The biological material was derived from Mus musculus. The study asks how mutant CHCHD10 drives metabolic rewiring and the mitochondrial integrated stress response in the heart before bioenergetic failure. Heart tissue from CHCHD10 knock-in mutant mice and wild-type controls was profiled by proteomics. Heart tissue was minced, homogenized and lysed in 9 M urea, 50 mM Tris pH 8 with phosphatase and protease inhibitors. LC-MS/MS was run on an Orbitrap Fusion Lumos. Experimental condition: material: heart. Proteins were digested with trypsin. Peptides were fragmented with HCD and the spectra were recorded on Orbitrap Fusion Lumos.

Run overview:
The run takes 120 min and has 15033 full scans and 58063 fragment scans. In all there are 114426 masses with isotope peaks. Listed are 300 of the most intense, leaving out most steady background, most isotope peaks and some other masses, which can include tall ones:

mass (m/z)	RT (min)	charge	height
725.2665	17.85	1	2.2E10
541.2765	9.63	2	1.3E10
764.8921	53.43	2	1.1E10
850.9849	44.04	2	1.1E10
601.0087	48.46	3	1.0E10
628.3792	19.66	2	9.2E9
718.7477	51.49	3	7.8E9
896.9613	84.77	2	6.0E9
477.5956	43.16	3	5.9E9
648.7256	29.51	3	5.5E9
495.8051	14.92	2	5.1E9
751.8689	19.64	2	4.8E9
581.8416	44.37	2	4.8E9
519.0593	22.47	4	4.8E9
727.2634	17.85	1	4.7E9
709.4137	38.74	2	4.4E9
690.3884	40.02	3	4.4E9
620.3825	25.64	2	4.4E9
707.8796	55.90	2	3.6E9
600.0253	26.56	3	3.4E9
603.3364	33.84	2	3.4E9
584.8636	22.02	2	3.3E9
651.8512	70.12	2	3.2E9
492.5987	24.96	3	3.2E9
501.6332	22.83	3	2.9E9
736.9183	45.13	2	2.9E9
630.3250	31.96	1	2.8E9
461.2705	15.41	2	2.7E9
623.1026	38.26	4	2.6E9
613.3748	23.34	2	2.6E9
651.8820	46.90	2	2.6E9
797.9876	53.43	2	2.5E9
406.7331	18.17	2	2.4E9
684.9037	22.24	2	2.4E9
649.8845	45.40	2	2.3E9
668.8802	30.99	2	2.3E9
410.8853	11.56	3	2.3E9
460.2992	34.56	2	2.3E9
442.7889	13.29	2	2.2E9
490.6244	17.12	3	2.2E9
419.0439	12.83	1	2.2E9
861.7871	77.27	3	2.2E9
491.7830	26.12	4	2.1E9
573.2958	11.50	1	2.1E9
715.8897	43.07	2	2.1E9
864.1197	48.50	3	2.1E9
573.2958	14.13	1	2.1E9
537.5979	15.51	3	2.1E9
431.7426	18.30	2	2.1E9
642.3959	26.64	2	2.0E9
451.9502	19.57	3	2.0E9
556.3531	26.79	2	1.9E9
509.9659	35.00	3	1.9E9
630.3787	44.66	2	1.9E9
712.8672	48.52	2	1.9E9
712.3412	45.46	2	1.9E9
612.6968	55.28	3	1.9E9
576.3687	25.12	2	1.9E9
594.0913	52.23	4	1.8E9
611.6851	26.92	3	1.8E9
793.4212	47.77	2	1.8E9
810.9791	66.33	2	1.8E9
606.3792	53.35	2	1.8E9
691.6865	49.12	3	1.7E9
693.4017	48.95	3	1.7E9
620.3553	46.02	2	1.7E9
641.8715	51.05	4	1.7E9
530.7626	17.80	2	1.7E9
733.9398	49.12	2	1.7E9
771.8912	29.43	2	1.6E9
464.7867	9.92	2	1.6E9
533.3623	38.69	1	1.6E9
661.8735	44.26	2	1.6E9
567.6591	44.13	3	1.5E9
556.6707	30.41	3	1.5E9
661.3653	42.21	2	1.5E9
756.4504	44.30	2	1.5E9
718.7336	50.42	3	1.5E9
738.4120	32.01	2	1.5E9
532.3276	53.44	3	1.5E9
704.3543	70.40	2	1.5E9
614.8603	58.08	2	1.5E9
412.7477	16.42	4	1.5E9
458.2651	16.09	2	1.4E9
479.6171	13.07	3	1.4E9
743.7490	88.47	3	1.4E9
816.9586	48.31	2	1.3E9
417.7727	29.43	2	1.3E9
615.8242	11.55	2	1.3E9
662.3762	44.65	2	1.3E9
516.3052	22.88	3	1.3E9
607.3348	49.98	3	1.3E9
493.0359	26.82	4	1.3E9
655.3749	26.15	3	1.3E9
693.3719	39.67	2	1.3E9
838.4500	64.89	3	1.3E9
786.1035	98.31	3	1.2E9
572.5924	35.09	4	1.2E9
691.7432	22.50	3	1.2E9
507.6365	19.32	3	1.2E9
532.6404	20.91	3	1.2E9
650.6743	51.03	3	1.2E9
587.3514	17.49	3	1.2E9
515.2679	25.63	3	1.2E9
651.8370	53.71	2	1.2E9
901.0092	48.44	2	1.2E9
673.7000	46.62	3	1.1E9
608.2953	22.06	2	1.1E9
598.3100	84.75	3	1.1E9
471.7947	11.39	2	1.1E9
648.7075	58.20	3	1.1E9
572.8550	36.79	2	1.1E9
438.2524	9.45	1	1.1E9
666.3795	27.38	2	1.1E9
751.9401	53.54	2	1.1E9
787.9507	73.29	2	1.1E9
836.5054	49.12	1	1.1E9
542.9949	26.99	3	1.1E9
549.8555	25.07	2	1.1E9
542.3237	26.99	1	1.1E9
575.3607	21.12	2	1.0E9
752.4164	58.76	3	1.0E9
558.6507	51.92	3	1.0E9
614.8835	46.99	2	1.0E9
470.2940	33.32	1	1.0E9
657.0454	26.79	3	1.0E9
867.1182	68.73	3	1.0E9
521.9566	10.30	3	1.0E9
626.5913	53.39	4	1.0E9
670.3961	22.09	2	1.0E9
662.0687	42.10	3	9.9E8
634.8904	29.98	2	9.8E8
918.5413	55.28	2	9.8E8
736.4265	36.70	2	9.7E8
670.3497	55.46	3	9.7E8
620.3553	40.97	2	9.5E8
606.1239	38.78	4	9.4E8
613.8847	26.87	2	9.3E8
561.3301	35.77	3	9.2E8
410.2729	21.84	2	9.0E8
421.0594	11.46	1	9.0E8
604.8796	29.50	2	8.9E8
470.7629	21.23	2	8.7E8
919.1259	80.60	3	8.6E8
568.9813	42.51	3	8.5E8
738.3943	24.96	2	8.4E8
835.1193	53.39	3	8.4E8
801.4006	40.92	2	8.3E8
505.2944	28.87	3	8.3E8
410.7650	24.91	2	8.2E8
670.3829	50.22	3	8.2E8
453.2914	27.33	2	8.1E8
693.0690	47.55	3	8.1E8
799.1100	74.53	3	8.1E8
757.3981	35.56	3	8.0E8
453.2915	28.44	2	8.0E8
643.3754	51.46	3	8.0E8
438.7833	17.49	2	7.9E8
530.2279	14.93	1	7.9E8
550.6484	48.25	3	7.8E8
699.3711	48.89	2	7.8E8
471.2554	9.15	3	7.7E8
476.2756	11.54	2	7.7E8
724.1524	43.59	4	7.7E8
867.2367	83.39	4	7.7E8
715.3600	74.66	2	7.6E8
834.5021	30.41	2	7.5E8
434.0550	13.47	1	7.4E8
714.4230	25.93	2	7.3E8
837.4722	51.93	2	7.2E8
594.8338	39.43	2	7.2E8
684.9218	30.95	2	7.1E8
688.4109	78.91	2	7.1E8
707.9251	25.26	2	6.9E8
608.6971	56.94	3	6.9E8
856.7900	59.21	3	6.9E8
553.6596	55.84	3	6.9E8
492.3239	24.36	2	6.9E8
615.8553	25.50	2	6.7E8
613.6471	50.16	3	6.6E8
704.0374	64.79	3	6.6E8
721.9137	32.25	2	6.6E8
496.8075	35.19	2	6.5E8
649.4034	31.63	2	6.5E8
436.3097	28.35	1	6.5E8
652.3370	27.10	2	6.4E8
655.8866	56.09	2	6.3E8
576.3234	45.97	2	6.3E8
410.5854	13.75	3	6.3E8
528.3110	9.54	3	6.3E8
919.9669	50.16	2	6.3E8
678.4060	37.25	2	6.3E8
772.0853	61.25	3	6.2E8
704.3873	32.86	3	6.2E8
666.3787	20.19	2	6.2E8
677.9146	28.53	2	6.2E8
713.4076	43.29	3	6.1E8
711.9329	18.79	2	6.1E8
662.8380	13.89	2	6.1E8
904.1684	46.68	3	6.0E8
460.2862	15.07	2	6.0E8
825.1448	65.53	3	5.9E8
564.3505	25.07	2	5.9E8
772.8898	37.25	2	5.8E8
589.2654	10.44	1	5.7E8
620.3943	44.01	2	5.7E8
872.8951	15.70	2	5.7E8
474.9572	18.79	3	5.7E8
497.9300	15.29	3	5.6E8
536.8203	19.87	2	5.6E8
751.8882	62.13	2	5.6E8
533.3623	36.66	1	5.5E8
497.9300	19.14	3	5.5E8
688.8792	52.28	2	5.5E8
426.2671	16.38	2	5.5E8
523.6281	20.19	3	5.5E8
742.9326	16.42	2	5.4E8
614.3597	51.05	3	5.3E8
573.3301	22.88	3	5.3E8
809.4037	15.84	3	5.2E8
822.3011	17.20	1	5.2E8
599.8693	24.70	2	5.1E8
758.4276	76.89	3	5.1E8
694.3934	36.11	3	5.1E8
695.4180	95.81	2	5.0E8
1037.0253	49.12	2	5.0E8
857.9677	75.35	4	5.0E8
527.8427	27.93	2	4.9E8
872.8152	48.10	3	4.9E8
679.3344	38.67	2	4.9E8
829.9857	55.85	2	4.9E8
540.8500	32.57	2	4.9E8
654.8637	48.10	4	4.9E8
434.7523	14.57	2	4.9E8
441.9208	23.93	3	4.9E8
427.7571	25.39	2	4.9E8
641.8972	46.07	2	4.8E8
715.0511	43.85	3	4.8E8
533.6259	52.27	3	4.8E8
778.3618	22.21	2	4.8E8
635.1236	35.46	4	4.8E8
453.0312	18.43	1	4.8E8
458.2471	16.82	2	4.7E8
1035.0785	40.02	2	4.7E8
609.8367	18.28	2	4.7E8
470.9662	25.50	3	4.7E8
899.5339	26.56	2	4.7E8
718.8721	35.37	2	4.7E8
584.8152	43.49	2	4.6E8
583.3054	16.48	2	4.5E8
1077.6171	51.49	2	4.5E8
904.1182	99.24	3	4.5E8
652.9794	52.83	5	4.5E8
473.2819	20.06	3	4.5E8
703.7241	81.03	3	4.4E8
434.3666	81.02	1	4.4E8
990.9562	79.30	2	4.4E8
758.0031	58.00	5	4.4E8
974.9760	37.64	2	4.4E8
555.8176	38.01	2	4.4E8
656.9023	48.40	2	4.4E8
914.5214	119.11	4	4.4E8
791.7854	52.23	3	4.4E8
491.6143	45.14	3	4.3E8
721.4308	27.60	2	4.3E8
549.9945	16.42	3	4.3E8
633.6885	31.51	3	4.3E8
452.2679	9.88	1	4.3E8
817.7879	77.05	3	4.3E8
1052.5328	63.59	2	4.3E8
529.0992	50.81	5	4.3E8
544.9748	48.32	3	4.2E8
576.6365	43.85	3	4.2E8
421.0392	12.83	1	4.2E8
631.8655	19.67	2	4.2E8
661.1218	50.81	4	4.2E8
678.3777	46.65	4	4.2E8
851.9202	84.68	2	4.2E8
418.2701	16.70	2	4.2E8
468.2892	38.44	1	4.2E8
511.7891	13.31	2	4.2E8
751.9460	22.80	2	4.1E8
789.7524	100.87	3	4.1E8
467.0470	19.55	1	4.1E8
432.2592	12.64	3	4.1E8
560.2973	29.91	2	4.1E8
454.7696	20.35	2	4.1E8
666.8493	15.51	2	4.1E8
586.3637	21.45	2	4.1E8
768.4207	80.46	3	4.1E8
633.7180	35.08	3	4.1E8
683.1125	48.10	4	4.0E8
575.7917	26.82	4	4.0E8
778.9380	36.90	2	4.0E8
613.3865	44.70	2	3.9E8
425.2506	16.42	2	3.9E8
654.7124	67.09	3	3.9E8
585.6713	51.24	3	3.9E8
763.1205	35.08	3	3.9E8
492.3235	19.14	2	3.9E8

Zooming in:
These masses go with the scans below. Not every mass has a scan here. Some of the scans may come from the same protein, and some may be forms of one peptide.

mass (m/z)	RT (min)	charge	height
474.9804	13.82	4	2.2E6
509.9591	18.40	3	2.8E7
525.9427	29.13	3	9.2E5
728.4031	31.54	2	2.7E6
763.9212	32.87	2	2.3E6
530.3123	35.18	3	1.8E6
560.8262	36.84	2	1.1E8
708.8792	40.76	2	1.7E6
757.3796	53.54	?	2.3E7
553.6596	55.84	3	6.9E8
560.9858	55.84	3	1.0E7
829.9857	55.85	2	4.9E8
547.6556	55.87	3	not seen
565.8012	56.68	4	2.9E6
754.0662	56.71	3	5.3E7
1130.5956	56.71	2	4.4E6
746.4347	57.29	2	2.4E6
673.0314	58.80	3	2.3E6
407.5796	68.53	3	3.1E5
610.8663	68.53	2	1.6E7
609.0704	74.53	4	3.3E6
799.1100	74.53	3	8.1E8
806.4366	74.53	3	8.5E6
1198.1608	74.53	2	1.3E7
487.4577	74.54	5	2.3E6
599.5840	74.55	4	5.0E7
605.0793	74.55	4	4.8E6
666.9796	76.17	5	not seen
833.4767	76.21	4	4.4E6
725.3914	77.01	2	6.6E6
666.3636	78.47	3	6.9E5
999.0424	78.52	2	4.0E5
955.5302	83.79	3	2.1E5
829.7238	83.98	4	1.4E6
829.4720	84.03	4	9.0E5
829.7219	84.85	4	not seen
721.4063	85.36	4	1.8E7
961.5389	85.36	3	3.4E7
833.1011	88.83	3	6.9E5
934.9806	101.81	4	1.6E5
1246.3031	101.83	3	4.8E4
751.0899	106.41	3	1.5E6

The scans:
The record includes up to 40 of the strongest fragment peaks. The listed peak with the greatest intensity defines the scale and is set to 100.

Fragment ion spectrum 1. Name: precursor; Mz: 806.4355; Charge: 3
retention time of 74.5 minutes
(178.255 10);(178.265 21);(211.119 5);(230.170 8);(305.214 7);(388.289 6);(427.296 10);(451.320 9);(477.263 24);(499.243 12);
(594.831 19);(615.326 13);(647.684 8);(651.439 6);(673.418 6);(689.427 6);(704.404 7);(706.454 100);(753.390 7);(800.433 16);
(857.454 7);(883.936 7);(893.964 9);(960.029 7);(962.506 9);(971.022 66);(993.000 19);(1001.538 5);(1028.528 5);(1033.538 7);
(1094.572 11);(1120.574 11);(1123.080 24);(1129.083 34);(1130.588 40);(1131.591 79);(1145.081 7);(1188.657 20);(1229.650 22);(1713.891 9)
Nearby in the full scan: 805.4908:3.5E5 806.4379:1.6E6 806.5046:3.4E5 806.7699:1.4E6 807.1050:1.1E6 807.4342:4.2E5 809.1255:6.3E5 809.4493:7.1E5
Assignments: y1 = 451.32, y3 = 651.44, y7 = 1188.66, y7++ = 594.83, y12 = 1713.89, y12++ = 857.45, y14++ = 971.02, y14+++ = 647.68, y15++ = 1028.53, b2 = 477.26, b4 = 704.40, b7 = 1001.54, b9 = 1229.65, b9++ = 615.33, b13++ = 883.94, y14-NH3++ = 962.51, parent-H2O+++ = 800.43, intact tag = 305.21
Candidate sequences:
- [TMTpro]-GDARPAEIDSLWEISK[TMTpro] with a sodium ion in place of a proton (+21.982 Da) (unlocalised)	40%

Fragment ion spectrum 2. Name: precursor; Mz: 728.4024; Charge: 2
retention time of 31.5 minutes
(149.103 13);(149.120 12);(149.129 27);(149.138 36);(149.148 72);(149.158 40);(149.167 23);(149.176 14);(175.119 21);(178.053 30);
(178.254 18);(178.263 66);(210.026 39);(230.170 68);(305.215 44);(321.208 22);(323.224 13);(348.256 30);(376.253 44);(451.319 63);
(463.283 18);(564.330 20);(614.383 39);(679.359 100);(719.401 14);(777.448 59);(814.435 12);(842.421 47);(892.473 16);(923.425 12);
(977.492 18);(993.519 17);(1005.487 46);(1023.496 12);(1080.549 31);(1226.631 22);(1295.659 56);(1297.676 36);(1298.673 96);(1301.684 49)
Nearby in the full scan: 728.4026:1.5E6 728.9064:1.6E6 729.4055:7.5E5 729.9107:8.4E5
Assignments: y1 = 451.32, y2 = 614.38, y3 = 777.45, y4 = 892.47, y5 = 993.52, y6 = 1080.55, b1 = 376.25, b2 = 463.28, b3 = 564.33, b4 = 679.36, b5 = 842.42, b6 = 1005.49, a1 = 348.26, a6 = 977.49, parent-H2O++ = 719.40, intact tag = 305.22
Candidate sequences:
- [TMTpro]-ASTDYYK[TMTpro]	99%

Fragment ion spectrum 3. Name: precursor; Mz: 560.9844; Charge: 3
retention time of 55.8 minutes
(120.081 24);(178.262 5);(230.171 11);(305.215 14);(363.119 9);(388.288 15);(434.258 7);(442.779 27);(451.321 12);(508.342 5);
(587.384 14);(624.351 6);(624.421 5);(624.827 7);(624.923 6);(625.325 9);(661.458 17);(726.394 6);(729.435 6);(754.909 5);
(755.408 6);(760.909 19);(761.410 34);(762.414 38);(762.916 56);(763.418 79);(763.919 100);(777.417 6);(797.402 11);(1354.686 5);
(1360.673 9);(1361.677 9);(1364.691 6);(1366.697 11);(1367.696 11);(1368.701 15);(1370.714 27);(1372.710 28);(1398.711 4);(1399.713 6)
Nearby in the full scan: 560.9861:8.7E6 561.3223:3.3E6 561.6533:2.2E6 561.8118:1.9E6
Assignments: none made
Candidate sequences: unassigned

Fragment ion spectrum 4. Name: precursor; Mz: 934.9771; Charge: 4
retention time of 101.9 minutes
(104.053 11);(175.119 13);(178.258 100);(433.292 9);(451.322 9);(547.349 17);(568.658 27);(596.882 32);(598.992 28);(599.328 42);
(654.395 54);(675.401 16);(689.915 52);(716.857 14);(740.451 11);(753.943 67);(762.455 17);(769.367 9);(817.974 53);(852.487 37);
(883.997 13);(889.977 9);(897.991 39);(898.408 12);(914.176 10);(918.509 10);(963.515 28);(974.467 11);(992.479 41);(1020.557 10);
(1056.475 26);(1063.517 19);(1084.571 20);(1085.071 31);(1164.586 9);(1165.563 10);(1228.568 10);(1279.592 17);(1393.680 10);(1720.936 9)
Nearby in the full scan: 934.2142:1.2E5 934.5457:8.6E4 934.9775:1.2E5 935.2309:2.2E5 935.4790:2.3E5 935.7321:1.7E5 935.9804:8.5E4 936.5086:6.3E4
Assignments: y1 = 175.12, y6 = 769.37, y7 = 898.41, y9 = 1056.48, y11 = 1228.57, b2++ = 433.29, b4++ = 547.35, b5++ = 596.88, b6++ = 654.40, b7++ = 689.92, b8++ = 753.94, b9++ = 817.97, b10++ = 897.99, b11++ = 963.52, b13++ = 1084.57, y9-CH4SO = 992.48, y10-CH4SO = 1063.52, y12-CH4SO = 1279.59, imm(M) = 104.05, b13++ isotope = 1085.07
Candidate sequences:
- [TMTpro]-K[TMTpro]QVEVDAQQC[Carbamidomethyl]MLEILDTAGTEQFTAM[Oxidation]R	99%

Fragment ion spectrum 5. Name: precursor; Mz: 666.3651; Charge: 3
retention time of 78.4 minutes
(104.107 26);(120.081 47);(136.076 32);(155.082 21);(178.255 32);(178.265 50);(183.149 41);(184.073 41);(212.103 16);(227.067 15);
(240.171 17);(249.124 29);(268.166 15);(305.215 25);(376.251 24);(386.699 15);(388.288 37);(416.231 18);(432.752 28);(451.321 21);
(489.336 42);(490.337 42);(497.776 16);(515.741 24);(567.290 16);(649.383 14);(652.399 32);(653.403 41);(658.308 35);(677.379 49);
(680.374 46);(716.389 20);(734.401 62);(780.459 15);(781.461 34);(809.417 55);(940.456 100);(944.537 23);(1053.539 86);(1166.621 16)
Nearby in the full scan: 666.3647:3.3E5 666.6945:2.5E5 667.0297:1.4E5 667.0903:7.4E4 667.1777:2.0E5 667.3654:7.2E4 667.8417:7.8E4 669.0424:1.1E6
Assignments: y4 = 567.29, y5 = 680.37, y6 = 809.42, y7 = 940.46, y8 = 1053.54, y9 = 1166.62, b3 = 677.38, b4 = 734.40, b5++ = 416.23, b6 = 944.54, b4-H2O = 716.39, a3 = 649.38, int. GP = 155.08, int. GPI = 268.17, imm(Y) = 136.08, intact tag = 305.22
Candidate sequences:
- [TMTpro]-SGK[Succinyl]GPILMELQTYR	90%

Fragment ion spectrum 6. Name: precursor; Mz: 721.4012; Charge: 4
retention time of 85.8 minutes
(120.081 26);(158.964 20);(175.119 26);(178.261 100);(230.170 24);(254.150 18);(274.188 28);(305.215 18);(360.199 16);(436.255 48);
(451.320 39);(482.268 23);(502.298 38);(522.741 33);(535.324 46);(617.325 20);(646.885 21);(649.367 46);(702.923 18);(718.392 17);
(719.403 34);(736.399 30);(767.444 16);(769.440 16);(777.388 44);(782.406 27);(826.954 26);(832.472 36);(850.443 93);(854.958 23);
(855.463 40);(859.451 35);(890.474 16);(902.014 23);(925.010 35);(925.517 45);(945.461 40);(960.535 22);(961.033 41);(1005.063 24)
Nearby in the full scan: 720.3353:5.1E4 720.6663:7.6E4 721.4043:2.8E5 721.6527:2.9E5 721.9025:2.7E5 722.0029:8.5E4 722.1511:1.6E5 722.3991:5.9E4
Assignments: y1 = 175.12, y2 = 274.19, y4 = 502.30, y5 = 617.33, y7 = 859.45, y9++ = 702.92, y10++ = 767.44, y13++ = 925.01, y14++ = 960.54, b1 = 436.26, b2 = 535.32, b3 = 649.37, b4 = 736.40, b5 = 850.44, b4-H2O = 718.39, intact tag = 305.22, y13++ isotope = 925.52, y14++ isotope = 961.03
Candidate sequences:
- [TMTpro]-MVNSNLASVEELK[TMTpro]EIDVEVR	99%

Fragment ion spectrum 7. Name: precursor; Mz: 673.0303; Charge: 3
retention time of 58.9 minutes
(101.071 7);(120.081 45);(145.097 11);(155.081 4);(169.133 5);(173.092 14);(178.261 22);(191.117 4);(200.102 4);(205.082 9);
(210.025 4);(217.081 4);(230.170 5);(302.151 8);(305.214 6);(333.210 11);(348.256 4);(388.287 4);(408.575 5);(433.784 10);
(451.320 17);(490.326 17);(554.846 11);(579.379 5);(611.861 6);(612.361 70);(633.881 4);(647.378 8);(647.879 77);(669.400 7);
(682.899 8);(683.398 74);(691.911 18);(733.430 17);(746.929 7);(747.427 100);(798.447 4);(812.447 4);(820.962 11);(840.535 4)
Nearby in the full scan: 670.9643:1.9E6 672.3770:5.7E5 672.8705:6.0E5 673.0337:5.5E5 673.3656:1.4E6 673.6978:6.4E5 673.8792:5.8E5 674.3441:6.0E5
Assignments: y2 = 205.08, b2++ = 433.78, b3++ = 490.33, b4++ = 554.85, b5++ = 612.36, b6++ = 647.88, b7++ = 683.40, b8++ = 747.43, b9++ = 820.96, b9-NH3++ = 812.45, int. AT-CO = 145.10, int. AT-H2O = 155.08, int. AT = 173.09, int. AQ = 200.10, imm(Q) = 101.07, imm(F) = 120.08, intact tag = 305.21
Candidate sequences:
- [TMTpro]-K[TMTpro]EIEDAAQFATAD	99%

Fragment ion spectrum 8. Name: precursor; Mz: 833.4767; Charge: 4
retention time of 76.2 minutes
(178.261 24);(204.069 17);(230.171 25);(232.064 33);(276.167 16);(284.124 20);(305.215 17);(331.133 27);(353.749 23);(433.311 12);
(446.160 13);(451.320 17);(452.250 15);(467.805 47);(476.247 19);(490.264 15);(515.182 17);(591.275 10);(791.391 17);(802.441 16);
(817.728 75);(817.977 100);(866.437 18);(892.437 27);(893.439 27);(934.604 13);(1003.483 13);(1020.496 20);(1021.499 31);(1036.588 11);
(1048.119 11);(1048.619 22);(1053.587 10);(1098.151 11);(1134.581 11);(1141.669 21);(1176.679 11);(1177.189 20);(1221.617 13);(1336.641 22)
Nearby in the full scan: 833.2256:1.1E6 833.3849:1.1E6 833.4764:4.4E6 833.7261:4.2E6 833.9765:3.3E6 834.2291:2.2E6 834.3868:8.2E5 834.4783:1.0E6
Assignments: y1 = 451.32, y3++ = 353.75, y5 = 934.60, y5++ = 467.81, y12++ = 1048.12, y15++ = 1176.68, b1 = 452.25, b5 = 866.44, y1-H2O = 433.31, b5-CH4SO = 802.44, intact tag = 305.22, y12++ isotope = 1048.62, y15++ isotope = 1177.19
Candidate sequences:
- [TMTpro]-M[Oxidation]VNSNLASVEELK[TMTpro]EIDVEVRK[TMTpro]	90%

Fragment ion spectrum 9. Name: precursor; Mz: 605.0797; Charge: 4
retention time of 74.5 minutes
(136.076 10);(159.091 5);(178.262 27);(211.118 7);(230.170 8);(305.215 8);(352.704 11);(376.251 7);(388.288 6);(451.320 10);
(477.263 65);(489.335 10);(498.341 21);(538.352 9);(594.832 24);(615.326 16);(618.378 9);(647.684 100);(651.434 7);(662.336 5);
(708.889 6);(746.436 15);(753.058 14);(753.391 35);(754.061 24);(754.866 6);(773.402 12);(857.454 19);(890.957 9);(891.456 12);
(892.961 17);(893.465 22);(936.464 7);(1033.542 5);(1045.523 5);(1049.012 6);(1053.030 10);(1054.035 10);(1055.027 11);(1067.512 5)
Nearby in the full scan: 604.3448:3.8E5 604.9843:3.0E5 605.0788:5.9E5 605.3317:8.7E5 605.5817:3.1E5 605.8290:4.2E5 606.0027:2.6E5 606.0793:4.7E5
Assignments: y1 = 451.32, y2 = 538.35, y3 = 651.43, y7++ = 594.83, y9++ = 708.89, y10++ = 773.40, y12++ = 857.45, y14+++ = 647.68, b2 = 477.26, b4++ = 352.70, b9++ = 615.33, imm(W) = 159.09, intact tag = 305.22
Candidate sequences:
- [TMTpro]-GDARPAEIDSLWEISK[TMTpro] with a sodium ion in place of a proton (+21.982 Da) (unlocalised)	90%

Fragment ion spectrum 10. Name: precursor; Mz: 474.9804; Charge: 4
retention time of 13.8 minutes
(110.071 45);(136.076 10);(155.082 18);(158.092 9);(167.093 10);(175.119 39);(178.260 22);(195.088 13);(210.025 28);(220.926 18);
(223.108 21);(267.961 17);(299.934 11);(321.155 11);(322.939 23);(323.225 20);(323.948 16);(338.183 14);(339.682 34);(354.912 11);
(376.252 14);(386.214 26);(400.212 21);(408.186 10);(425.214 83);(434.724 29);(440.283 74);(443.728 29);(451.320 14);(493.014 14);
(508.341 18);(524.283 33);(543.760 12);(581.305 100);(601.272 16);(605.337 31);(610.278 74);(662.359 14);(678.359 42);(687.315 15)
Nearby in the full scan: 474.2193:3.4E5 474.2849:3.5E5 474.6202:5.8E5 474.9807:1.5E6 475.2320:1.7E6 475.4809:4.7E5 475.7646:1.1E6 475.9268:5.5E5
Assignments: y1 = 175.12, y2 = 338.18, y3 = 425.21, y4 = 524.28, y5 = 581.31, y6 = 678.36, y6++ = 339.68, b2 = 605.34, b3 = 662.36, b4++ = 400.21, b5++ = 443.73, b8++ = 610.28, b10++ = 687.32, y1-NH3 = 158.09, y2-NH3 = 321.16, y3-NH3 = 408.19, b5-H2O++ = 434.72, b7-H2O++ = 543.76, b8-H2O++ = 601.27, a1 = 440.28, int. PG = 155.08, int. HG-CO = 167.09, int. HG = 195.09, imm(H) = 110.07, imm(Y) = 136.08
Candidate sequences:
- [TMTpro]-YHGHSMSDPGVSYR	99%

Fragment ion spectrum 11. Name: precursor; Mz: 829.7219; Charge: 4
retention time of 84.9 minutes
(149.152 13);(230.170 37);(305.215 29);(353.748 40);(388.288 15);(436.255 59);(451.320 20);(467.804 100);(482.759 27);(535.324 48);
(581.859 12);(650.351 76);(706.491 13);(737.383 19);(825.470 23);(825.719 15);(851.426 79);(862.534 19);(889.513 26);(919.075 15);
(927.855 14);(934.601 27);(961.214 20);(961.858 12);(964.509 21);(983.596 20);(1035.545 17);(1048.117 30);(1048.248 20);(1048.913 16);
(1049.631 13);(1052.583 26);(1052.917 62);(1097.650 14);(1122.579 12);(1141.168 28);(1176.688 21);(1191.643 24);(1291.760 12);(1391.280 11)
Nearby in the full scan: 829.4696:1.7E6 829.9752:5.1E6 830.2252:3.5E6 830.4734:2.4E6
Relative to scan 8, this peptide measures about 15.02 Da lighter. Shared peaks include that scan's y1, y3++, y5, y5++, y12++ and y15++. Moved by the same mass: that scan's b5 to 851.43.
Assignments: y1 = 451.32, y3 = 706.49, y3++ = 353.75, y5 = 934.60, y5++ = 467.80, y6 = 1049.63, y7++ = 581.86, y8 = 1291.76, y9++ = 862.53, y10++ = 919.08, y11++ = 983.60, y12++ = 1048.12, y13++ = 1097.65, y14++ = 1141.17, y15++ = 1176.69, y18+++ = 889.51, y19++ = 1391.28, y19+++ = 927.86, b1 = 436.26, b2 = 535.32, b3 = 650.35, b4 = 737.38, b5 = 851.43, b6 = 964.51, b7 = 1035.55, b8 = 1122.58, b16++ = 1191.64, parent-NH3++++ = 825.47, intact tag = 305.22, parent-NH3++++ isotope = 825.72
Candidate sequences:
- [TMTpro]-MVN[Deamidated]SNLASVEELK[TMTpro]EIDVEVRK[TMTpro]	99%

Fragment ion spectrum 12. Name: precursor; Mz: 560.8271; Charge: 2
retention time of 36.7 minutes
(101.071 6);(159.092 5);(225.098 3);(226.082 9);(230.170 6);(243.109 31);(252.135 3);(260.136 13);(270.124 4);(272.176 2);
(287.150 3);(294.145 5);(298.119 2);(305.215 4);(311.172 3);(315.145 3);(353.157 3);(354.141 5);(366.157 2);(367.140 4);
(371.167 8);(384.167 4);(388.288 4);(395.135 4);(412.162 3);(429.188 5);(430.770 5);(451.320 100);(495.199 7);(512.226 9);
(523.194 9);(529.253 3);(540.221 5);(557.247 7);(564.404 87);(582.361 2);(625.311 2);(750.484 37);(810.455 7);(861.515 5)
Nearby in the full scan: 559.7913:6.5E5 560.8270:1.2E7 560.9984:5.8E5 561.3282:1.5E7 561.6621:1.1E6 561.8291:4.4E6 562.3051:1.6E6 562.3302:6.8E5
Assignments: y1 = 451.32, y2 = 564.40, y3 = 750.48, b3 = 243.11, b4 = 371.17, b5 = 557.25, y4-NH3 = 861.52, b3-H2O = 225.10, b3-NH3 = 226.08, b4-H2O = 353.16, b4-NH3 = 354.14, b5-NH3 = 540.22, a2 = 101.07, a5 = 529.25, int. QW-CO = 287.15, int. QW = 315.15, int. NQW = 429.19, imm(W) = 159.09, intact tag = 305.22
Candidate sequences:
- GANQWIK[TMTpro]	95%

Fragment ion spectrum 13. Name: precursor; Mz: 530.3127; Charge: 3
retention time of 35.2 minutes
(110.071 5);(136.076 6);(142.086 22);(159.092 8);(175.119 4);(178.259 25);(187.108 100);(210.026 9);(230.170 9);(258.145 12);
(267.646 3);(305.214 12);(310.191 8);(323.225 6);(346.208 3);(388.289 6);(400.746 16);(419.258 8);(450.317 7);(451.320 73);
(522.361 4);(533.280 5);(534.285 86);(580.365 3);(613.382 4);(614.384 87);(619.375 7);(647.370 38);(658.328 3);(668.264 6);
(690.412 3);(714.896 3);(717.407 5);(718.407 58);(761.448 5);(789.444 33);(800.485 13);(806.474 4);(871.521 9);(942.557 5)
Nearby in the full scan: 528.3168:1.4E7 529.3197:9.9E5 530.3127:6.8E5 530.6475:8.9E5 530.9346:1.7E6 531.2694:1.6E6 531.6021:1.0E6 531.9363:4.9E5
Assignments: y1 = 451.32, y2 = 580.37, y5 = 871.52, y6 = 942.56, b4 = 647.37, b5 = 718.41, a4 = 619.38, a5 = 690.41, intact tag = 305.21
Candidate sequences:
- [TMTpro]-TGPSAPPPEK[TMTpro]	45%

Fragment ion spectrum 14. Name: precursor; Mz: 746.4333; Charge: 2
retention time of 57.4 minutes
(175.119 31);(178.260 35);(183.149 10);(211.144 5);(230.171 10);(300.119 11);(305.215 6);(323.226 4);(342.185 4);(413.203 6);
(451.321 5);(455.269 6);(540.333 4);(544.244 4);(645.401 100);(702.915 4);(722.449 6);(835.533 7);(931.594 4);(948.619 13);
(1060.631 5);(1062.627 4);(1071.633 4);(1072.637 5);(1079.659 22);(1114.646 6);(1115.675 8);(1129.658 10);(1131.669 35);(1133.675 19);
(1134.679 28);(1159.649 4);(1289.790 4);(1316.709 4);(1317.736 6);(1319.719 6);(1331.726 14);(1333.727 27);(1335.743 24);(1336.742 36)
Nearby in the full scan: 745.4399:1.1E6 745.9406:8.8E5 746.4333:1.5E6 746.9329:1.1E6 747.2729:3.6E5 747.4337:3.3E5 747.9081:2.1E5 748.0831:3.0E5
Assignments: y1 = 175.12, y3 = 722.45, y4 = 835.53, y5 = 948.62, y6 = 1079.66, y6++ = 540.33, y8 = 1289.79, y8++ = 645.40, y9++ = 702.92, b3 = 300.12, b4 = 413.20, b5 = 544.24, b9 = 1317.74, y5-NH3 = 931.59, y6-NH3 = 1062.63, int. PI-CO = 183.15, int. PI = 211.14, int. PIM = 342.19, int. PIML = 455.27, intact tag = 305.22
Candidate sequences:
- SDPIMLLK[TMTpro]DR	99%

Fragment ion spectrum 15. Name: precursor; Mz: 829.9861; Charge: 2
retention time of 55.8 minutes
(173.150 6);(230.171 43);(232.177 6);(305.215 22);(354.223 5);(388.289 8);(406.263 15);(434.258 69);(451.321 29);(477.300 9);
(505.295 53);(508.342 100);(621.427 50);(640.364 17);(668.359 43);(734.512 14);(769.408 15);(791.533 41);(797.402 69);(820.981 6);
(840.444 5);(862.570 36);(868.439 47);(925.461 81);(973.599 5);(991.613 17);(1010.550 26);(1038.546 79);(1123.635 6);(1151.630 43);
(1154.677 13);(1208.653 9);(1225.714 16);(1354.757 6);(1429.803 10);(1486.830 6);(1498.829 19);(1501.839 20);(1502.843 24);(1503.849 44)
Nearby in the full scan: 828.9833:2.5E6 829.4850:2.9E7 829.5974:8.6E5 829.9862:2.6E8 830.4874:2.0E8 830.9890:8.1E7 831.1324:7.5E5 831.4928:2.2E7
Assignments: y1 = 451.32, y2 = 508.34, y3 = 621.43, y4 = 734.51, y5 = 791.53, y6 = 862.57, y7 = 991.61, y8 = 1154.68, y9 = 1225.71, b1 = 434.26, b2 = 505.30, b3 = 668.36, b4 = 797.40, b5 = 868.44, b6 = 925.46, b7 = 1038.55, b8 = 1151.63, b9 = 1208.65, y7-H2O = 973.60, a1 = 406.26, a2 = 477.30, a3 = 640.36, a4 = 769.41, a5 = 840.44, a7 = 1010.55, a8 = 1123.64, parent-H2O++ = 820.98, intact tag = 305.22
Candidate sequences:
- [TMTpro]-EAYEAGLIGK[TMTpro]	99%

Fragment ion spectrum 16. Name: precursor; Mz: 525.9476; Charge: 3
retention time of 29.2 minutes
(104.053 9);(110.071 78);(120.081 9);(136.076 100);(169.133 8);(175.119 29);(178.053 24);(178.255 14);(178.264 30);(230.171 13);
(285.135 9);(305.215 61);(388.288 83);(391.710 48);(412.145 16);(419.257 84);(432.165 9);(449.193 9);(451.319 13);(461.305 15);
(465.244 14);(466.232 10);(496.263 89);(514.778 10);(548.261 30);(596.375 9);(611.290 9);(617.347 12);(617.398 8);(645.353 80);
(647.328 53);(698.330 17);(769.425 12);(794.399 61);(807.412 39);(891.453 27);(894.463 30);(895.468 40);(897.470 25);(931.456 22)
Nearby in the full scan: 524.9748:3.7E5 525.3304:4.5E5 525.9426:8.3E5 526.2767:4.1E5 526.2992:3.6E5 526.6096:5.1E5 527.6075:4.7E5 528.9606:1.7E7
Assignments: y1 = 175.12, y4 = 496.26, y5 = 611.29, y7 = 807.41, b3 = 769.43, imm(M) = 104.05, imm(H) = 110.07, imm(Y) = 136.08, intact tag = 305.22
Candidate sequences:
- [Acetyl]-MYK[TMTpro]PVDPHSR	90%

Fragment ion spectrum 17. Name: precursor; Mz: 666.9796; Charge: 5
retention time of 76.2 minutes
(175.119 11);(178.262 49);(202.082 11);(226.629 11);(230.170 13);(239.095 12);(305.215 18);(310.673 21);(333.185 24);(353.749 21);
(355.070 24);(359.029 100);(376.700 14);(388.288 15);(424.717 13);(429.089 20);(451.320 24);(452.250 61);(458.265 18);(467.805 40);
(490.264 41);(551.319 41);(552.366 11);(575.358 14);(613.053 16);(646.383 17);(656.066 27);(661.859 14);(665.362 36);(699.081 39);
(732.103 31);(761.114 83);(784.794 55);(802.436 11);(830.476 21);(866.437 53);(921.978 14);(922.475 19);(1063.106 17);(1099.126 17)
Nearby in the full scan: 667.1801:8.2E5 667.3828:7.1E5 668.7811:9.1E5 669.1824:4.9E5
Same neutral mass as scan 8, in a different charge state and at about the same time. The peaks in common include that scan's b1, b5, y1, y3++ and y5++.
Assignments: y1 = 451.32, y3++ = 353.75, y5++ = 467.81, y8++ = 646.38, y9+++ = 575.36, y10+++ = 613.05, y11+++ = 656.07, y12+++ = 699.08, y13+++ = 732.10, y14+++ = 761.11, y15+++ = 784.79, b1 = 452.25, b2 = 551.32, b3 = 665.36, b5 = 866.44, b5-CH4SO = 802.44, int. NS = 202.08, intact tag = 305.22
Candidate sequences:
- [TMTpro]-M[Oxidation]VNSNLASVEELK[TMTpro]EIDVEVRK[TMTpro]	99%

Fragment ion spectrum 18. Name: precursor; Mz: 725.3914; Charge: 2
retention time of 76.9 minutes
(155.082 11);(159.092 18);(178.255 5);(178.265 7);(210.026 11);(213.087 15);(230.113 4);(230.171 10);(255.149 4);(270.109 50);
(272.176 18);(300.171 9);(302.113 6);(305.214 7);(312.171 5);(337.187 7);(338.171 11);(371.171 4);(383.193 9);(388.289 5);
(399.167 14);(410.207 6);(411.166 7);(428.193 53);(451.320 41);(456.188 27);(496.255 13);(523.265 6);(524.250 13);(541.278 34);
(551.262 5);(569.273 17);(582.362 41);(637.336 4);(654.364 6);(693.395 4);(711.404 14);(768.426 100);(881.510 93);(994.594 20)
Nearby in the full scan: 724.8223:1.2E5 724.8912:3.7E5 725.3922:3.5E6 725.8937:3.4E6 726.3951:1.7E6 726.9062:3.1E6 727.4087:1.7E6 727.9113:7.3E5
Assignments: y1 = 451.32, y2 = 582.36, y3 = 711.40, y4 = 768.43, y5 = 881.51, y6 = 994.59, b2 = 155.08, b3 = 270.11, b4 = 456.19, b5 = 569.27, y3-H2O = 693.40, b5-H2O = 551.26, a4 = 428.19, a5 = 541.28, int. PD = 213.09, int. WI-CO = 272.18, int. WI = 300.17, int. DW = 302.11, int. PDW = 399.17, imm(W) = 159.09, intact tag = 305.21
Candidate sequences:
- GPDWILGEMK[TMTpro]	99%

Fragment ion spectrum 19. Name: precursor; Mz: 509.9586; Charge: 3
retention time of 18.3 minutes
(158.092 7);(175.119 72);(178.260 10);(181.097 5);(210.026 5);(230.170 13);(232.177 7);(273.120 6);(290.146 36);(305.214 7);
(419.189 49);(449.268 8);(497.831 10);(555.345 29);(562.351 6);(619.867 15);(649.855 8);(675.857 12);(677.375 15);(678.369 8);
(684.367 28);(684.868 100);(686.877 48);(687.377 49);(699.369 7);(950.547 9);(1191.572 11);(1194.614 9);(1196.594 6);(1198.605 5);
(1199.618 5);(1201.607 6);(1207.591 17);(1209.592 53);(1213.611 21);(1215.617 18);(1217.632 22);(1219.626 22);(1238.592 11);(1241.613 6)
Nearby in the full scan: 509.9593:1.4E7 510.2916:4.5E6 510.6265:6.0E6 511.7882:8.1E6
Assignments: y1 = 175.12, y2 = 290.15, y3 = 419.19, b2 = 449.27, b3 = 562.35, b4++ = 497.83, b5++ = 555.35, b6++ = 619.87, b7++ = 677.38, y1-NH3 = 158.09, y2-NH3 = 273.12, intact tag = 305.21
Candidate sequences:
- [TMTpro]-GSLK[TMTpro]DEDR	99%

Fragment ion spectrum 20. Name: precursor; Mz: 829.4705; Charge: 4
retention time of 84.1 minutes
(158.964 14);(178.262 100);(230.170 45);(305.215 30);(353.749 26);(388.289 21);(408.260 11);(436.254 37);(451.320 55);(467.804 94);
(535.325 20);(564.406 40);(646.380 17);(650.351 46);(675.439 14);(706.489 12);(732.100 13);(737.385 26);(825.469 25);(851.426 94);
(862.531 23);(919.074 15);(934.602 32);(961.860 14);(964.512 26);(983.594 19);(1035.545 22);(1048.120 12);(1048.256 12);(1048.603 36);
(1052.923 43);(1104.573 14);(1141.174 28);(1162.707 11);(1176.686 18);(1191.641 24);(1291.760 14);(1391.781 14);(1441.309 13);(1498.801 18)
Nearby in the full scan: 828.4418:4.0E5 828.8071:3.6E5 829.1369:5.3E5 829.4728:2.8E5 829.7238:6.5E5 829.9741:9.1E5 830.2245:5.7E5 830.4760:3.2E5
Against scan 11, the neutral mass is about 1.01 Da lighter. Shared peaks include scan 11's y5++, y8, y9++, y10++, y11++, y12++, y14++ and y15++.
Assignments: y1 = 451.32, y3 = 706.49, y3++ = 353.75, y5 = 934.60, y5++ = 467.80, y7 = 1162.71, y8 = 1291.76, y8++ = 646.38, y9++ = 862.53, y10++ = 919.07, y11++ = 983.59, y12++ = 1048.12, y13+++ = 732.10, y14++ = 1141.17, y15++ = 1176.69, b1 = 436.25, b2 = 535.33, b8-NH3 = 1104.57, a1 = 408.26, int. ELK[TMTpro] = 675.44, intact tag = 305.22
Candidate sequences:
- [TMTpro]-MVNSNLASVEELK[TMTpro]EIDVEVRK[TMTpro]	90%

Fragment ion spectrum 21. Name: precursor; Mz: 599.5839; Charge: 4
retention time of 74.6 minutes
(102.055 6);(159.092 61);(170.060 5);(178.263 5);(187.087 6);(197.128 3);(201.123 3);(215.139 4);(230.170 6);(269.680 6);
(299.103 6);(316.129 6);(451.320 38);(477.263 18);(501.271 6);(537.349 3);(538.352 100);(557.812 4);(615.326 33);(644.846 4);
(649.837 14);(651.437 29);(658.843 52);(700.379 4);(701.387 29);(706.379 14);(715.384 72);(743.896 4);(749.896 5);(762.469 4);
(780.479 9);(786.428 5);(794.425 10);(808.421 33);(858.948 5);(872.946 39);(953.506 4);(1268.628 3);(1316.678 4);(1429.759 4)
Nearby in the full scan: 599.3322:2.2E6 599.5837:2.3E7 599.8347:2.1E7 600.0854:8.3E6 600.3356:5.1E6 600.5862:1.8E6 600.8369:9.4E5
Relative to scan 9, the neutral mass is about 21.98 Da lighter. The peaks in common include that scan's b2, b9++, y1, y2 and y3.
Assignments: y1 = 451.32, y2 = 538.35, y2++ = 269.68, y3 = 651.44, y4 = 780.48, b2 = 477.26, b7++ = 501.27, b8++ = 557.81, b9++ = 615.33, b10 = 1316.68, b10++ = 658.84, b11 = 1429.76, b11++ = 715.38, b12++ = 808.42, b13++ = 872.95, y4-H2O = 762.47, b10-H2O++ = 649.84, b11-H2O++ = 706.38, int. SL = 201.12, int. WE = 316.13, imm(E) = 102.06, imm(W) = 159.09
Candidate sequences:
- [TMTpro]-GDARPAEIDSLWEISK[TMTpro]	99%

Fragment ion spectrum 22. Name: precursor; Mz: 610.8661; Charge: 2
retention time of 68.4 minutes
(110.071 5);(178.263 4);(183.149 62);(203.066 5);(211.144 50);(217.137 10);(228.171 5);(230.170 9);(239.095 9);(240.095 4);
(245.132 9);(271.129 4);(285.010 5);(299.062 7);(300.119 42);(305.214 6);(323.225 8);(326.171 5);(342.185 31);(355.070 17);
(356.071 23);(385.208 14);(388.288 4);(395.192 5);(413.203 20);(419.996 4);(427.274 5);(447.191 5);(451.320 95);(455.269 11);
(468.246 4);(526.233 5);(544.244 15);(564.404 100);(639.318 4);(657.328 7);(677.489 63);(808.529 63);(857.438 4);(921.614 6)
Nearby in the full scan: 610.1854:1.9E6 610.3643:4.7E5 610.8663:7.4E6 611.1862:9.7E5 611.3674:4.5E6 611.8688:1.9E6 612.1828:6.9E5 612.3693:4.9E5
Relative to scan 14, the neutral mass is about 271.13 Da lighter. Recurring here: scan 14's b3, b4 and b5. Moved by the same mass: scan 14's y3 to 451.32 (y1 here), y4 to 564.40 (y2 here), y5 to 677.49 (y3 here), y6 to 808.53 (y4 here).
Assignments: y1 = 451.32, y2 = 564.40, y3 = 677.49, y4 = 808.53, y5 = 921.61, b2 = 203.07, b3 = 300.12, b4 = 413.20, b5 = 544.24, b6 = 657.33, b4-H2O = 395.19, b5-H2O = 526.23, b6-H2O = 639.32, a4 = 385.21, int. PI-CO = 183.15, int. PI = 211.14, int. IM-CO = 217.14, int. IM = 245.13, int. DPI = 326.17, int. PIM = 342.19, int. PIML = 455.27, intact tag = 305.21
Candidate sequences:
- SDPIMLLK[TMTpro]	99%

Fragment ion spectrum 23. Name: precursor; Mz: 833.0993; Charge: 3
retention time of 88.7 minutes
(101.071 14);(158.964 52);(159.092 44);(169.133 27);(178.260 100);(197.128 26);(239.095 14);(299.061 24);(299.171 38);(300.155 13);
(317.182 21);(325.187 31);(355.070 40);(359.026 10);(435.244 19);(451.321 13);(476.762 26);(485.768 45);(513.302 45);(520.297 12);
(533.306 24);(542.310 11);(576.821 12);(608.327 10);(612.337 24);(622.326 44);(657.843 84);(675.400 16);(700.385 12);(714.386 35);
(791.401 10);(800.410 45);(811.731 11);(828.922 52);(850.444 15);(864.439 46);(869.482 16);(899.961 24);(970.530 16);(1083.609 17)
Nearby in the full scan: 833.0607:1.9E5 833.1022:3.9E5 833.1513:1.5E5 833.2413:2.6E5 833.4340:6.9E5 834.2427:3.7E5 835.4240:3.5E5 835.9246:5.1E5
Assignments: y3 = 317.18, y5 = 513.30, b3 = 675.40, b5 = 869.48, b5++ = 435.24, b6 = 970.53, b6++ = 485.77, b7 = 1083.61, b7++ = 542.31, b8++ = 622.33, b9++ = 657.84, b10++ = 714.39, b12++ = 800.41, b13++ = 828.92, b14++ = 864.44, b15++ = 899.96, y3-H2O = 299.17, y3-NH3 = 300.16, b6-H2O++ = 476.76, b7-H2O++ = 533.31, b12-H2O++ = 791.40, int. PV-CO = 169.13, int. PV = 197.13, int. PVQ = 325.19, imm(Q) = 101.07, imm(W) = 159.09
Candidate sequences:
- [TMTpro]-QIEGHTIC[Carbamidomethyl]ALGDGAAWPVQGL	99%

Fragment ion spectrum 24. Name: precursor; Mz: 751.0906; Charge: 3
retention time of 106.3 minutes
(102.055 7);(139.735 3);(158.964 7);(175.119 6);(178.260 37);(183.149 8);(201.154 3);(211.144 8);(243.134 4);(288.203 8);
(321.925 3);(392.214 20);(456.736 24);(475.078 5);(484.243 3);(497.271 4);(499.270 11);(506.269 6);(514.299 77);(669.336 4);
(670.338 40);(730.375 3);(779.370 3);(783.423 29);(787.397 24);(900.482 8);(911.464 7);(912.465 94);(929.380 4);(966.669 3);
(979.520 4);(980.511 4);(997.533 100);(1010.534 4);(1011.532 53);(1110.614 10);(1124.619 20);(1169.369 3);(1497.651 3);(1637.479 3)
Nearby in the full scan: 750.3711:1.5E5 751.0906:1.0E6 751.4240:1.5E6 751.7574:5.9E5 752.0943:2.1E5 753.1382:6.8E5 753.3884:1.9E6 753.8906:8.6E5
Assignments: none made
Candidate sequences: unassigned

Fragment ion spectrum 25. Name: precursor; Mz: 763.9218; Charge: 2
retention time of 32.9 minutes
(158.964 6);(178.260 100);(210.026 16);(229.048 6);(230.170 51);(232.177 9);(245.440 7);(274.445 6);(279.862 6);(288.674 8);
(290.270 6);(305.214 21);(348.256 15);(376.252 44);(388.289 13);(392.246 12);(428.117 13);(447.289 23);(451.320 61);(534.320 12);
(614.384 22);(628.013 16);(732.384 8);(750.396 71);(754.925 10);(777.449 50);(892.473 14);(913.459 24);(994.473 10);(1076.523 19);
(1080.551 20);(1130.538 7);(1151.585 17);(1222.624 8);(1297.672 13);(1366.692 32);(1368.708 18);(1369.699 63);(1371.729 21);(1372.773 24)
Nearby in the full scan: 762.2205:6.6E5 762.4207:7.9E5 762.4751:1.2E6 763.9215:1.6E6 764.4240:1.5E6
Relative to scan 2, this peptide measures about 71.04 Da heavier. Shared peaks include that scan's b1, y1, y2, y3, y4 and y6. Shifted by that mass: that scan's b2 to 534.32 (b3 here), b4 to 750.40 (b5 here), b5 to 913.46 (b6 here), b6 to 1076.52 (b7 here).
Assignments: y1 = 451.32, y2 = 614.38, y3 = 777.45, y4 = 892.47, y6 = 1080.55, y7 = 1151.59, b1 = 376.25, b2 = 447.29, b3 = 534.32, b5 = 750.40, b6 = 913.46, b7 = 1076.52, b5-H2O = 732.38, a1 = 348.26, intact tag = 305.21
Candidate sequences:
- [TMTpro]-AASTDYYK[TMTpro]	99%

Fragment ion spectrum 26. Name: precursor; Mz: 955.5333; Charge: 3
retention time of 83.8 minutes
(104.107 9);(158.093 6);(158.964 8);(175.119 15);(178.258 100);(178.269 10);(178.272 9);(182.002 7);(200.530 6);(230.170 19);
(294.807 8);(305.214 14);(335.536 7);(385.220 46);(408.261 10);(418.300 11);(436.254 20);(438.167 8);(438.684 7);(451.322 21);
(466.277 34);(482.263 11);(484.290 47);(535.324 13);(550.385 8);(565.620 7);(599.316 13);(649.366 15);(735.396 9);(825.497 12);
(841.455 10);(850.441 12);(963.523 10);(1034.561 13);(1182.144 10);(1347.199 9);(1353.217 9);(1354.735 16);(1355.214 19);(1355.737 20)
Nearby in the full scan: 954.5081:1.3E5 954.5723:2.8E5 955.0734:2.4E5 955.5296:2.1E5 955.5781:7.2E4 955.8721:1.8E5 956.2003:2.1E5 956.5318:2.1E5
Against scan 6, the neutral mass is about 18.00 Da lighter. Shared peaks include scan 6's b1, b2, b3, b5 and y1. Moved by the same mass: scan 6's y4 to 484.29, y5 to 599.32, y7 to 841.46.
Assignments: y1 = 175.12, y3 = 385.22, y4 = 484.29, y5 = 599.32, y7 = 841.46, b1 = 436.25, b2 = 535.32, b3 = 649.37, b5 = 850.44, b6 = 963.52, b7 = 1034.56, y1-NH3 = 158.09, y4-H2O = 466.28, b16-H2O++ = 1182.14, a1 = 408.26, intact tag = 305.21
Candidate sequences:
- [TMTpro]-MVNSNLASVEELK[TMTpro]EIDVE[Dehydrated]VR	75%
- [TMTpro]-MVNSNLASVEELK[TMTpro]EID[Dehydrated]VEVR	10%
Localization is not certain.

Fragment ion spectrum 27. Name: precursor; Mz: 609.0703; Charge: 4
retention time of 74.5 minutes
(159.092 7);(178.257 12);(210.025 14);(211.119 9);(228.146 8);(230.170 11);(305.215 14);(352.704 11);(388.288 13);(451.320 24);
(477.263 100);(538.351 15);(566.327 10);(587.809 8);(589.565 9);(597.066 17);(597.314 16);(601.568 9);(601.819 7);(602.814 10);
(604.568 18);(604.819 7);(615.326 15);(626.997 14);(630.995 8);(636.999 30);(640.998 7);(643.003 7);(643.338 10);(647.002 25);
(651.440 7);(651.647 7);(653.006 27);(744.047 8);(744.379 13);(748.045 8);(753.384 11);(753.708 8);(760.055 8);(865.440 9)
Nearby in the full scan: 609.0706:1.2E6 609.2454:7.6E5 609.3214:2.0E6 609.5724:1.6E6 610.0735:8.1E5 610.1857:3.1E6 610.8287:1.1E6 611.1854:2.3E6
Assignments: y1 = 451.32, y2 = 538.35, y3 = 651.44, y7++ = 602.81, y12++ = 865.44, y14+++ = 653.01, b2 = 477.26, b4++ = 352.70, b9++ = 615.33, parent-H2O++++ = 604.57, parent-NH3++++ = 604.82, int. AR = 228.15, imm(W) = 159.09, intact tag = 305.22
Candidate sequences:
- [TMTpro]-GDARPAEIDSLWEISK[TMTpro] + a calcium ion in place of two protons (+37.947 Da) (site open)	40%

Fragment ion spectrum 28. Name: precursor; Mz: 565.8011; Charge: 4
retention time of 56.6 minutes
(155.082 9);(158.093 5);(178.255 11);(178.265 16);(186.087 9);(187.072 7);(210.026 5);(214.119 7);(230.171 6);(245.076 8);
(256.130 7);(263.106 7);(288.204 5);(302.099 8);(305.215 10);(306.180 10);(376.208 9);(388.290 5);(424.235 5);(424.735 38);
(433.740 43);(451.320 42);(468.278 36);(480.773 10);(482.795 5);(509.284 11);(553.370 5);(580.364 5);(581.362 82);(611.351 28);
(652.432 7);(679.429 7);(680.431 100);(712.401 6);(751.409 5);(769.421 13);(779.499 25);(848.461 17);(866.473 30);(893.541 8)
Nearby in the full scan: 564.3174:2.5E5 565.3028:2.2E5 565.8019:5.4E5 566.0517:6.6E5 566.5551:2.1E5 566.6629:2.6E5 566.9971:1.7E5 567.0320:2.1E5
Assignments: y1 = 451.32, y2 = 611.35, y2++ = 306.18, y3 = 712.40, y4 = 769.42, y5 = 866.47, y5++ = 433.74, b1 = 468.28, b2 = 581.36, b3 = 680.43, b4 = 779.50, b5 = 893.54, y4-H2O = 751.41, y4-H2O++ = 376.21, y5-H2O = 848.46, y5-H2O++ = 424.74, a2 = 553.37, a3 = 652.43, int. PG = 155.08, int. NA-CO = 158.09, int. NA = 186.09, int. AD = 187.07, int. VN = 214.12, int. DE = 245.08, int. PGT = 256.13, int. DEG = 302.10, intact tag = 305.22
Candidate sequences:
- [TMTpro]-YLVVNADEGEPGTC[Carbamidomethyl]K[TMTpro]	99%

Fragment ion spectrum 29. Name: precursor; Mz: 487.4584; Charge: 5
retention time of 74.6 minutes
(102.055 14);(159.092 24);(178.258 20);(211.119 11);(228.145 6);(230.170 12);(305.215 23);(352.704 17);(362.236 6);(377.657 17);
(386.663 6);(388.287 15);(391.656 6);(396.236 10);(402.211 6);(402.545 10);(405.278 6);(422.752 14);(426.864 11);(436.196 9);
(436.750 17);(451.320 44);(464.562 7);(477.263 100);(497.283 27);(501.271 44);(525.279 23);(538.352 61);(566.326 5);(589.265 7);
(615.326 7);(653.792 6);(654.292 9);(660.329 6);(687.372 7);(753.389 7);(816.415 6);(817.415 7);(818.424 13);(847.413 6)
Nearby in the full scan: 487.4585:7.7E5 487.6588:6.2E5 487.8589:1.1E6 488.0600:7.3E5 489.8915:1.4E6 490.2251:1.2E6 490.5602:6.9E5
Compared with scan 21, the neutral mass is about 37.95 Da heavier. Recurring here: that scan's b2, b7++, b9++, y1 and y2. Shifted by that mass: scan 21's y4 to 818.42.
Assignments: y1 = 451.32, y2 = 538.35, y4 = 818.42, y8++ = 660.33, b1 = 362.24, b2 = 477.26, b4++ = 352.70, b6++ = 436.75, b7++ = 501.27, b9++ = 615.33, b4-NH3 = 687.37, int. AR = 228.15, int. ARPA = 396.24, imm(E) = 102.06, imm(W) = 159.09, intact tag = 305.22
Candidate sequences:
- [TMTpro]-GDARPAEIDSLWEISK[TMTpro] plus a calcium ion in place of two protons (+37.947 Da), site not determined	90%

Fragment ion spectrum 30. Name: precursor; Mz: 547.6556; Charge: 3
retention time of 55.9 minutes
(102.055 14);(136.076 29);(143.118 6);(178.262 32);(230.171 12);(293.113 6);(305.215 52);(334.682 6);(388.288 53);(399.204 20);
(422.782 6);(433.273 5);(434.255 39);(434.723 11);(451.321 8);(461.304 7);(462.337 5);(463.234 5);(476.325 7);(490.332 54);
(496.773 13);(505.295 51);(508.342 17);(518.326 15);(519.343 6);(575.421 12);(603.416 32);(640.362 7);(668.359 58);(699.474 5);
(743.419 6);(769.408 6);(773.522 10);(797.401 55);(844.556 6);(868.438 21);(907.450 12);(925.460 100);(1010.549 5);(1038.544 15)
Assignments: none made
Candidate sequences: no confident match

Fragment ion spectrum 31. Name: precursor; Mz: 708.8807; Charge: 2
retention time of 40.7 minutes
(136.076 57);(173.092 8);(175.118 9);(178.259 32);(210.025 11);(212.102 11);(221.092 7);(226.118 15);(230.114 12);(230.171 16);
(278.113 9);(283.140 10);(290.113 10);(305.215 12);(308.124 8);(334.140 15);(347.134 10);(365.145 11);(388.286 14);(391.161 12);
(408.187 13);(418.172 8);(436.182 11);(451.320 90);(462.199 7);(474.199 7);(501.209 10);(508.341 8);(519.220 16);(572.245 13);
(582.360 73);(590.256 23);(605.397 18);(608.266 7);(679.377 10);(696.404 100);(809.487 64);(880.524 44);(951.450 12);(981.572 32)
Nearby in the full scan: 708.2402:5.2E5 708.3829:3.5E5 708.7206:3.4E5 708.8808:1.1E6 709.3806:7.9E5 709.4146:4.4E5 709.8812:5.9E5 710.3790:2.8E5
Assignments: y1 = 451.32, y2 = 582.36, y3 = 696.40, y4 = 809.49, y5 = 880.52, y6 = 981.57, b3 = 308.12, b4 = 365.15, b5 = 436.18, b7 = 608.27, y3-NH3 = 679.38, b3-H2O = 290.11, b4-H2O = 347.13, b5-H2O = 418.17, b6-H2O = 519.22, b7-H2O = 590.26, a5 = 408.19, int. AT = 173.09, int. GAT-H2O = 212.10, int. GY = 221.09, int. GAT = 230.11, int. GYG = 278.11, imm(Y) = 136.08, intact tag = 305.22
Candidate sequences:
- SGYGATALNMK[TMTpro]	99%

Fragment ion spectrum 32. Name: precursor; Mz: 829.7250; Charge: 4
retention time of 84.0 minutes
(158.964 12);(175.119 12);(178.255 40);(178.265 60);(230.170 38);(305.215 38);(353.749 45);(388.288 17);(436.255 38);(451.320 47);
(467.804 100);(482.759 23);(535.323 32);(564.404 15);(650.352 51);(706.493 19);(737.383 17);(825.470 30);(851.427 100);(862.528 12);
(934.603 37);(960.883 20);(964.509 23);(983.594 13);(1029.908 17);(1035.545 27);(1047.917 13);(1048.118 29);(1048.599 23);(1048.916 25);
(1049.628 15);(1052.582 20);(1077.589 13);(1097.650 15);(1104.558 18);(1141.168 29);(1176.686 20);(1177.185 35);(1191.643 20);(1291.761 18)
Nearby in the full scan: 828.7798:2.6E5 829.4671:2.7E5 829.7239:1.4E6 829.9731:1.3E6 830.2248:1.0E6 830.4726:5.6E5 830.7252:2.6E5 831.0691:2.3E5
Same precursor as scan 11. Shared peaks include that scan's y6, y8, y9++, y11++, y12++, y13++, y14++ and y15++.
Assignments: y1 = 451.32, y3 = 706.49, y3++ = 353.75, y5 = 934.60, y5++ = 467.80, y6 = 1049.63, y8 = 1291.76, y9++ = 862.53, y11++ = 983.59, y12++ = 1048.12, y13++ = 1097.65, y14++ = 1141.17, y15++ = 1176.69, y20+++ = 960.88, b1 = 436.26, b2 = 535.32, b3 = 650.35, b4 = 737.38, b5 = 851.43, b6 = 964.51, b7 = 1035.55, b14++ = 1077.59, b16++ = 1191.64, parent-NH3++++ = 825.47, intact tag = 305.22, y15++ isotope = 1177.19
Candidate sequences:
- [TMTpro]-MVN[Deamidated]SNLASVEELK[TMTpro]EIDVEVRK[TMTpro]	99%

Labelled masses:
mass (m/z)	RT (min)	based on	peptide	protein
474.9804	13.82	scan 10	[TMTpro]-YHGHSMSDPGVSYR	Pdha1
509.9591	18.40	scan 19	[TMTpro]-GSLK[TMTpro]DEDR	Ndufv1
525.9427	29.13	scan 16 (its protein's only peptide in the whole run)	[Acetyl]-MYK[TMTpro]PVDPHSR	Stau1 (rests on one peptide)
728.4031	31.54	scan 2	[TMTpro]-ASTDYYK[TMTpro]	Pdha1
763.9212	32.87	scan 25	[TMTpro]-AASTDYYK[TMTpro]	Pdha1
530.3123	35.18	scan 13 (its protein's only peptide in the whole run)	[TMTpro]-TGPSAPPPEK[TMTpro] (only a guess)	Kcnk4, if the peptide is right (rests on one peptide)
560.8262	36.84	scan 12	GANQWIK[TMTpro]	Pdha1
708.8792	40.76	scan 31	SGYGATALNMK[TMTpro]	Rtn4ip1
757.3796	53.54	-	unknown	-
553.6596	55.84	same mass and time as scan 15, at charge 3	[TMTpro]-EAYEAGLIGK[TMTpro]	Ndufv1
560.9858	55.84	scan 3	unknown	-
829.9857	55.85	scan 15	[TMTpro]-EAYEAGLIGK[TMTpro]	Ndufv1
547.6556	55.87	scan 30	unknown	-
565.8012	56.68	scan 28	[TMTpro]-YLVVNADEGEPGTC[Carbamidomethyl]K[TMTpro]	Ndufv1
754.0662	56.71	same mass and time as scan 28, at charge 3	[TMTpro]-YLVVNADEGEPGTC[Carbamidomethyl]K[TMTpro]	Ndufv1
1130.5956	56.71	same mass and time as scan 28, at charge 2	[TMTpro]-YLVVNADEGEPGTC[Carbamidomethyl]K[TMTpro]	Ndufv1
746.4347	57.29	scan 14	SDPIMLLK[TMTpro]DR	Pdha1
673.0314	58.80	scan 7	[TMTpro]-K[TMTpro]EIEDAAQFATAD	Pdha1
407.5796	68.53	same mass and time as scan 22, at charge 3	SDPIMLLK[TMTpro]	Pdha1
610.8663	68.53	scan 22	SDPIMLLK[TMTpro]	Pdha1
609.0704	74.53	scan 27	[TMTpro]-GDARPAEIDSLWEISK[TMTpro] plus a calcium ion in place of two protons (+37.947 Da), site not determined (only a guess)	Ndufv1, if the peptide is right
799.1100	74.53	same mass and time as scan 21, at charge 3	[TMTpro]-GDARPAEIDSLWEISK[TMTpro]	Ndufv1
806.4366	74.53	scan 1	[TMTpro]-GDARPAEIDSLWEISK[TMTpro] with a sodium ion in place of a proton (+21.982 Da) (unlocalised) (only a guess)	Ndufv1, if the peptide is right
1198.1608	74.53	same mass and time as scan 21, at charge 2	[TMTpro]-GDARPAEIDSLWEISK[TMTpro]	Ndufv1
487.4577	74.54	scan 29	[TMTpro]-GDARPAEIDSLWEISK[TMTpro] with a calcium ion in place of two protons (+37.947 Da) (unlocalised)	Ndufv1
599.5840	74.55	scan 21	[TMTpro]-GDARPAEIDSLWEISK[TMTpro]	Ndufv1
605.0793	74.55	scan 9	[TMTpro]-GDARPAEIDSLWEISK[TMTpro] + a sodium ion in place of a proton (+21.982 Da) (site open)	Ndufv1
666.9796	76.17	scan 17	[TMTpro]-M[Oxidation]VNSNLASVEELK[TMTpro]EIDVEVRK[TMTpro]	Pdha1
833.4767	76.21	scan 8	[TMTpro]-M[Oxidation]VNSNLASVEELK[TMTpro]EIDVEVRK[TMTpro]	Pdha1
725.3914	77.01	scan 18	GPDWILGEMK[TMTpro]	Ndufv1
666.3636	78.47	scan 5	[TMTpro]-SGK[Succinyl]GPILMELQTYR	Pdha1
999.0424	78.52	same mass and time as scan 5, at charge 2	[TMTpro]-SGK[Succinyl]GPILMELQTYR	Pdha1
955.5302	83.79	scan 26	[TMTpro]-MVNSNLASVEELK[TMTpro]EIDVE[Dehydrated]VR (site uncertain)	Pdha1
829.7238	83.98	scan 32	[TMTpro]-MVN[Deamidated]SNLASVEELK[TMTpro]EIDVEVRK[TMTpro]	Pdha1
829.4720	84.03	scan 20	[TMTpro]-MVNSNLASVEELK[TMTpro]EIDVEVRK[TMTpro]	Pdha1
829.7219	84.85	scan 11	[TMTpro]-MVN[Deamidated]SNLASVEELK[TMTpro]EIDVEVRK[TMTpro]	Pdha1
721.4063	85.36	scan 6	[TMTpro]-MVNSNLASVEELK[TMTpro]EIDVEVR	Pdha1
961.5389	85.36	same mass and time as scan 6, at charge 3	[TMTpro]-MVNSNLASVEELK[TMTpro]EIDVEVR	Pdha1
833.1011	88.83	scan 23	[TMTpro]-QIEGHTIC[Carbamidomethyl]ALGDGAAWPVQGL	Ndufv1
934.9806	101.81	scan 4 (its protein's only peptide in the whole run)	[TMTpro]-K[TMTpro]QVEVDAQQC[Carbamidomethyl]MLEILDTAGTEQFTAM[Oxidation]R	Rap1b (rests on one peptide)
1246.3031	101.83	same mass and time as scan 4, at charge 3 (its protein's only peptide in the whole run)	[TMTpro]-K[TMTpro]QVEVDAQQC[Carbamidomethyl]MLEILDTAGTEQFTAM[Oxidation]R	Rap1b (rests on one peptide)
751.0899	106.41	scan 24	unknown	-

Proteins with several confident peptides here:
- Scans 2, 5, 6, 7, 8, 10, 11, 12, 14, 17, 20, 22, 25, 26 and 32: 10 peptides of Pyruvate dehydrogenase E1 component subunit alpha, somatic form, mitochondrial (Pdha1, P35486). These scans cover residues 237-244, 275-302, 314-356 and 379-385 of its 390 residues.
- Scans 9, 15, 18, 19, 21, 23, 28 and 29: 6 peptides of NADH dehydrogenase [ubiquinone] flavoprotein 1, mitochondrial (Ndufv1, Q91YT0). These scans cover residues 33-40, 72-81, 112-126, 175-184 and 402-438 of its 464 residues. Scans 1 and 27 may belong here too.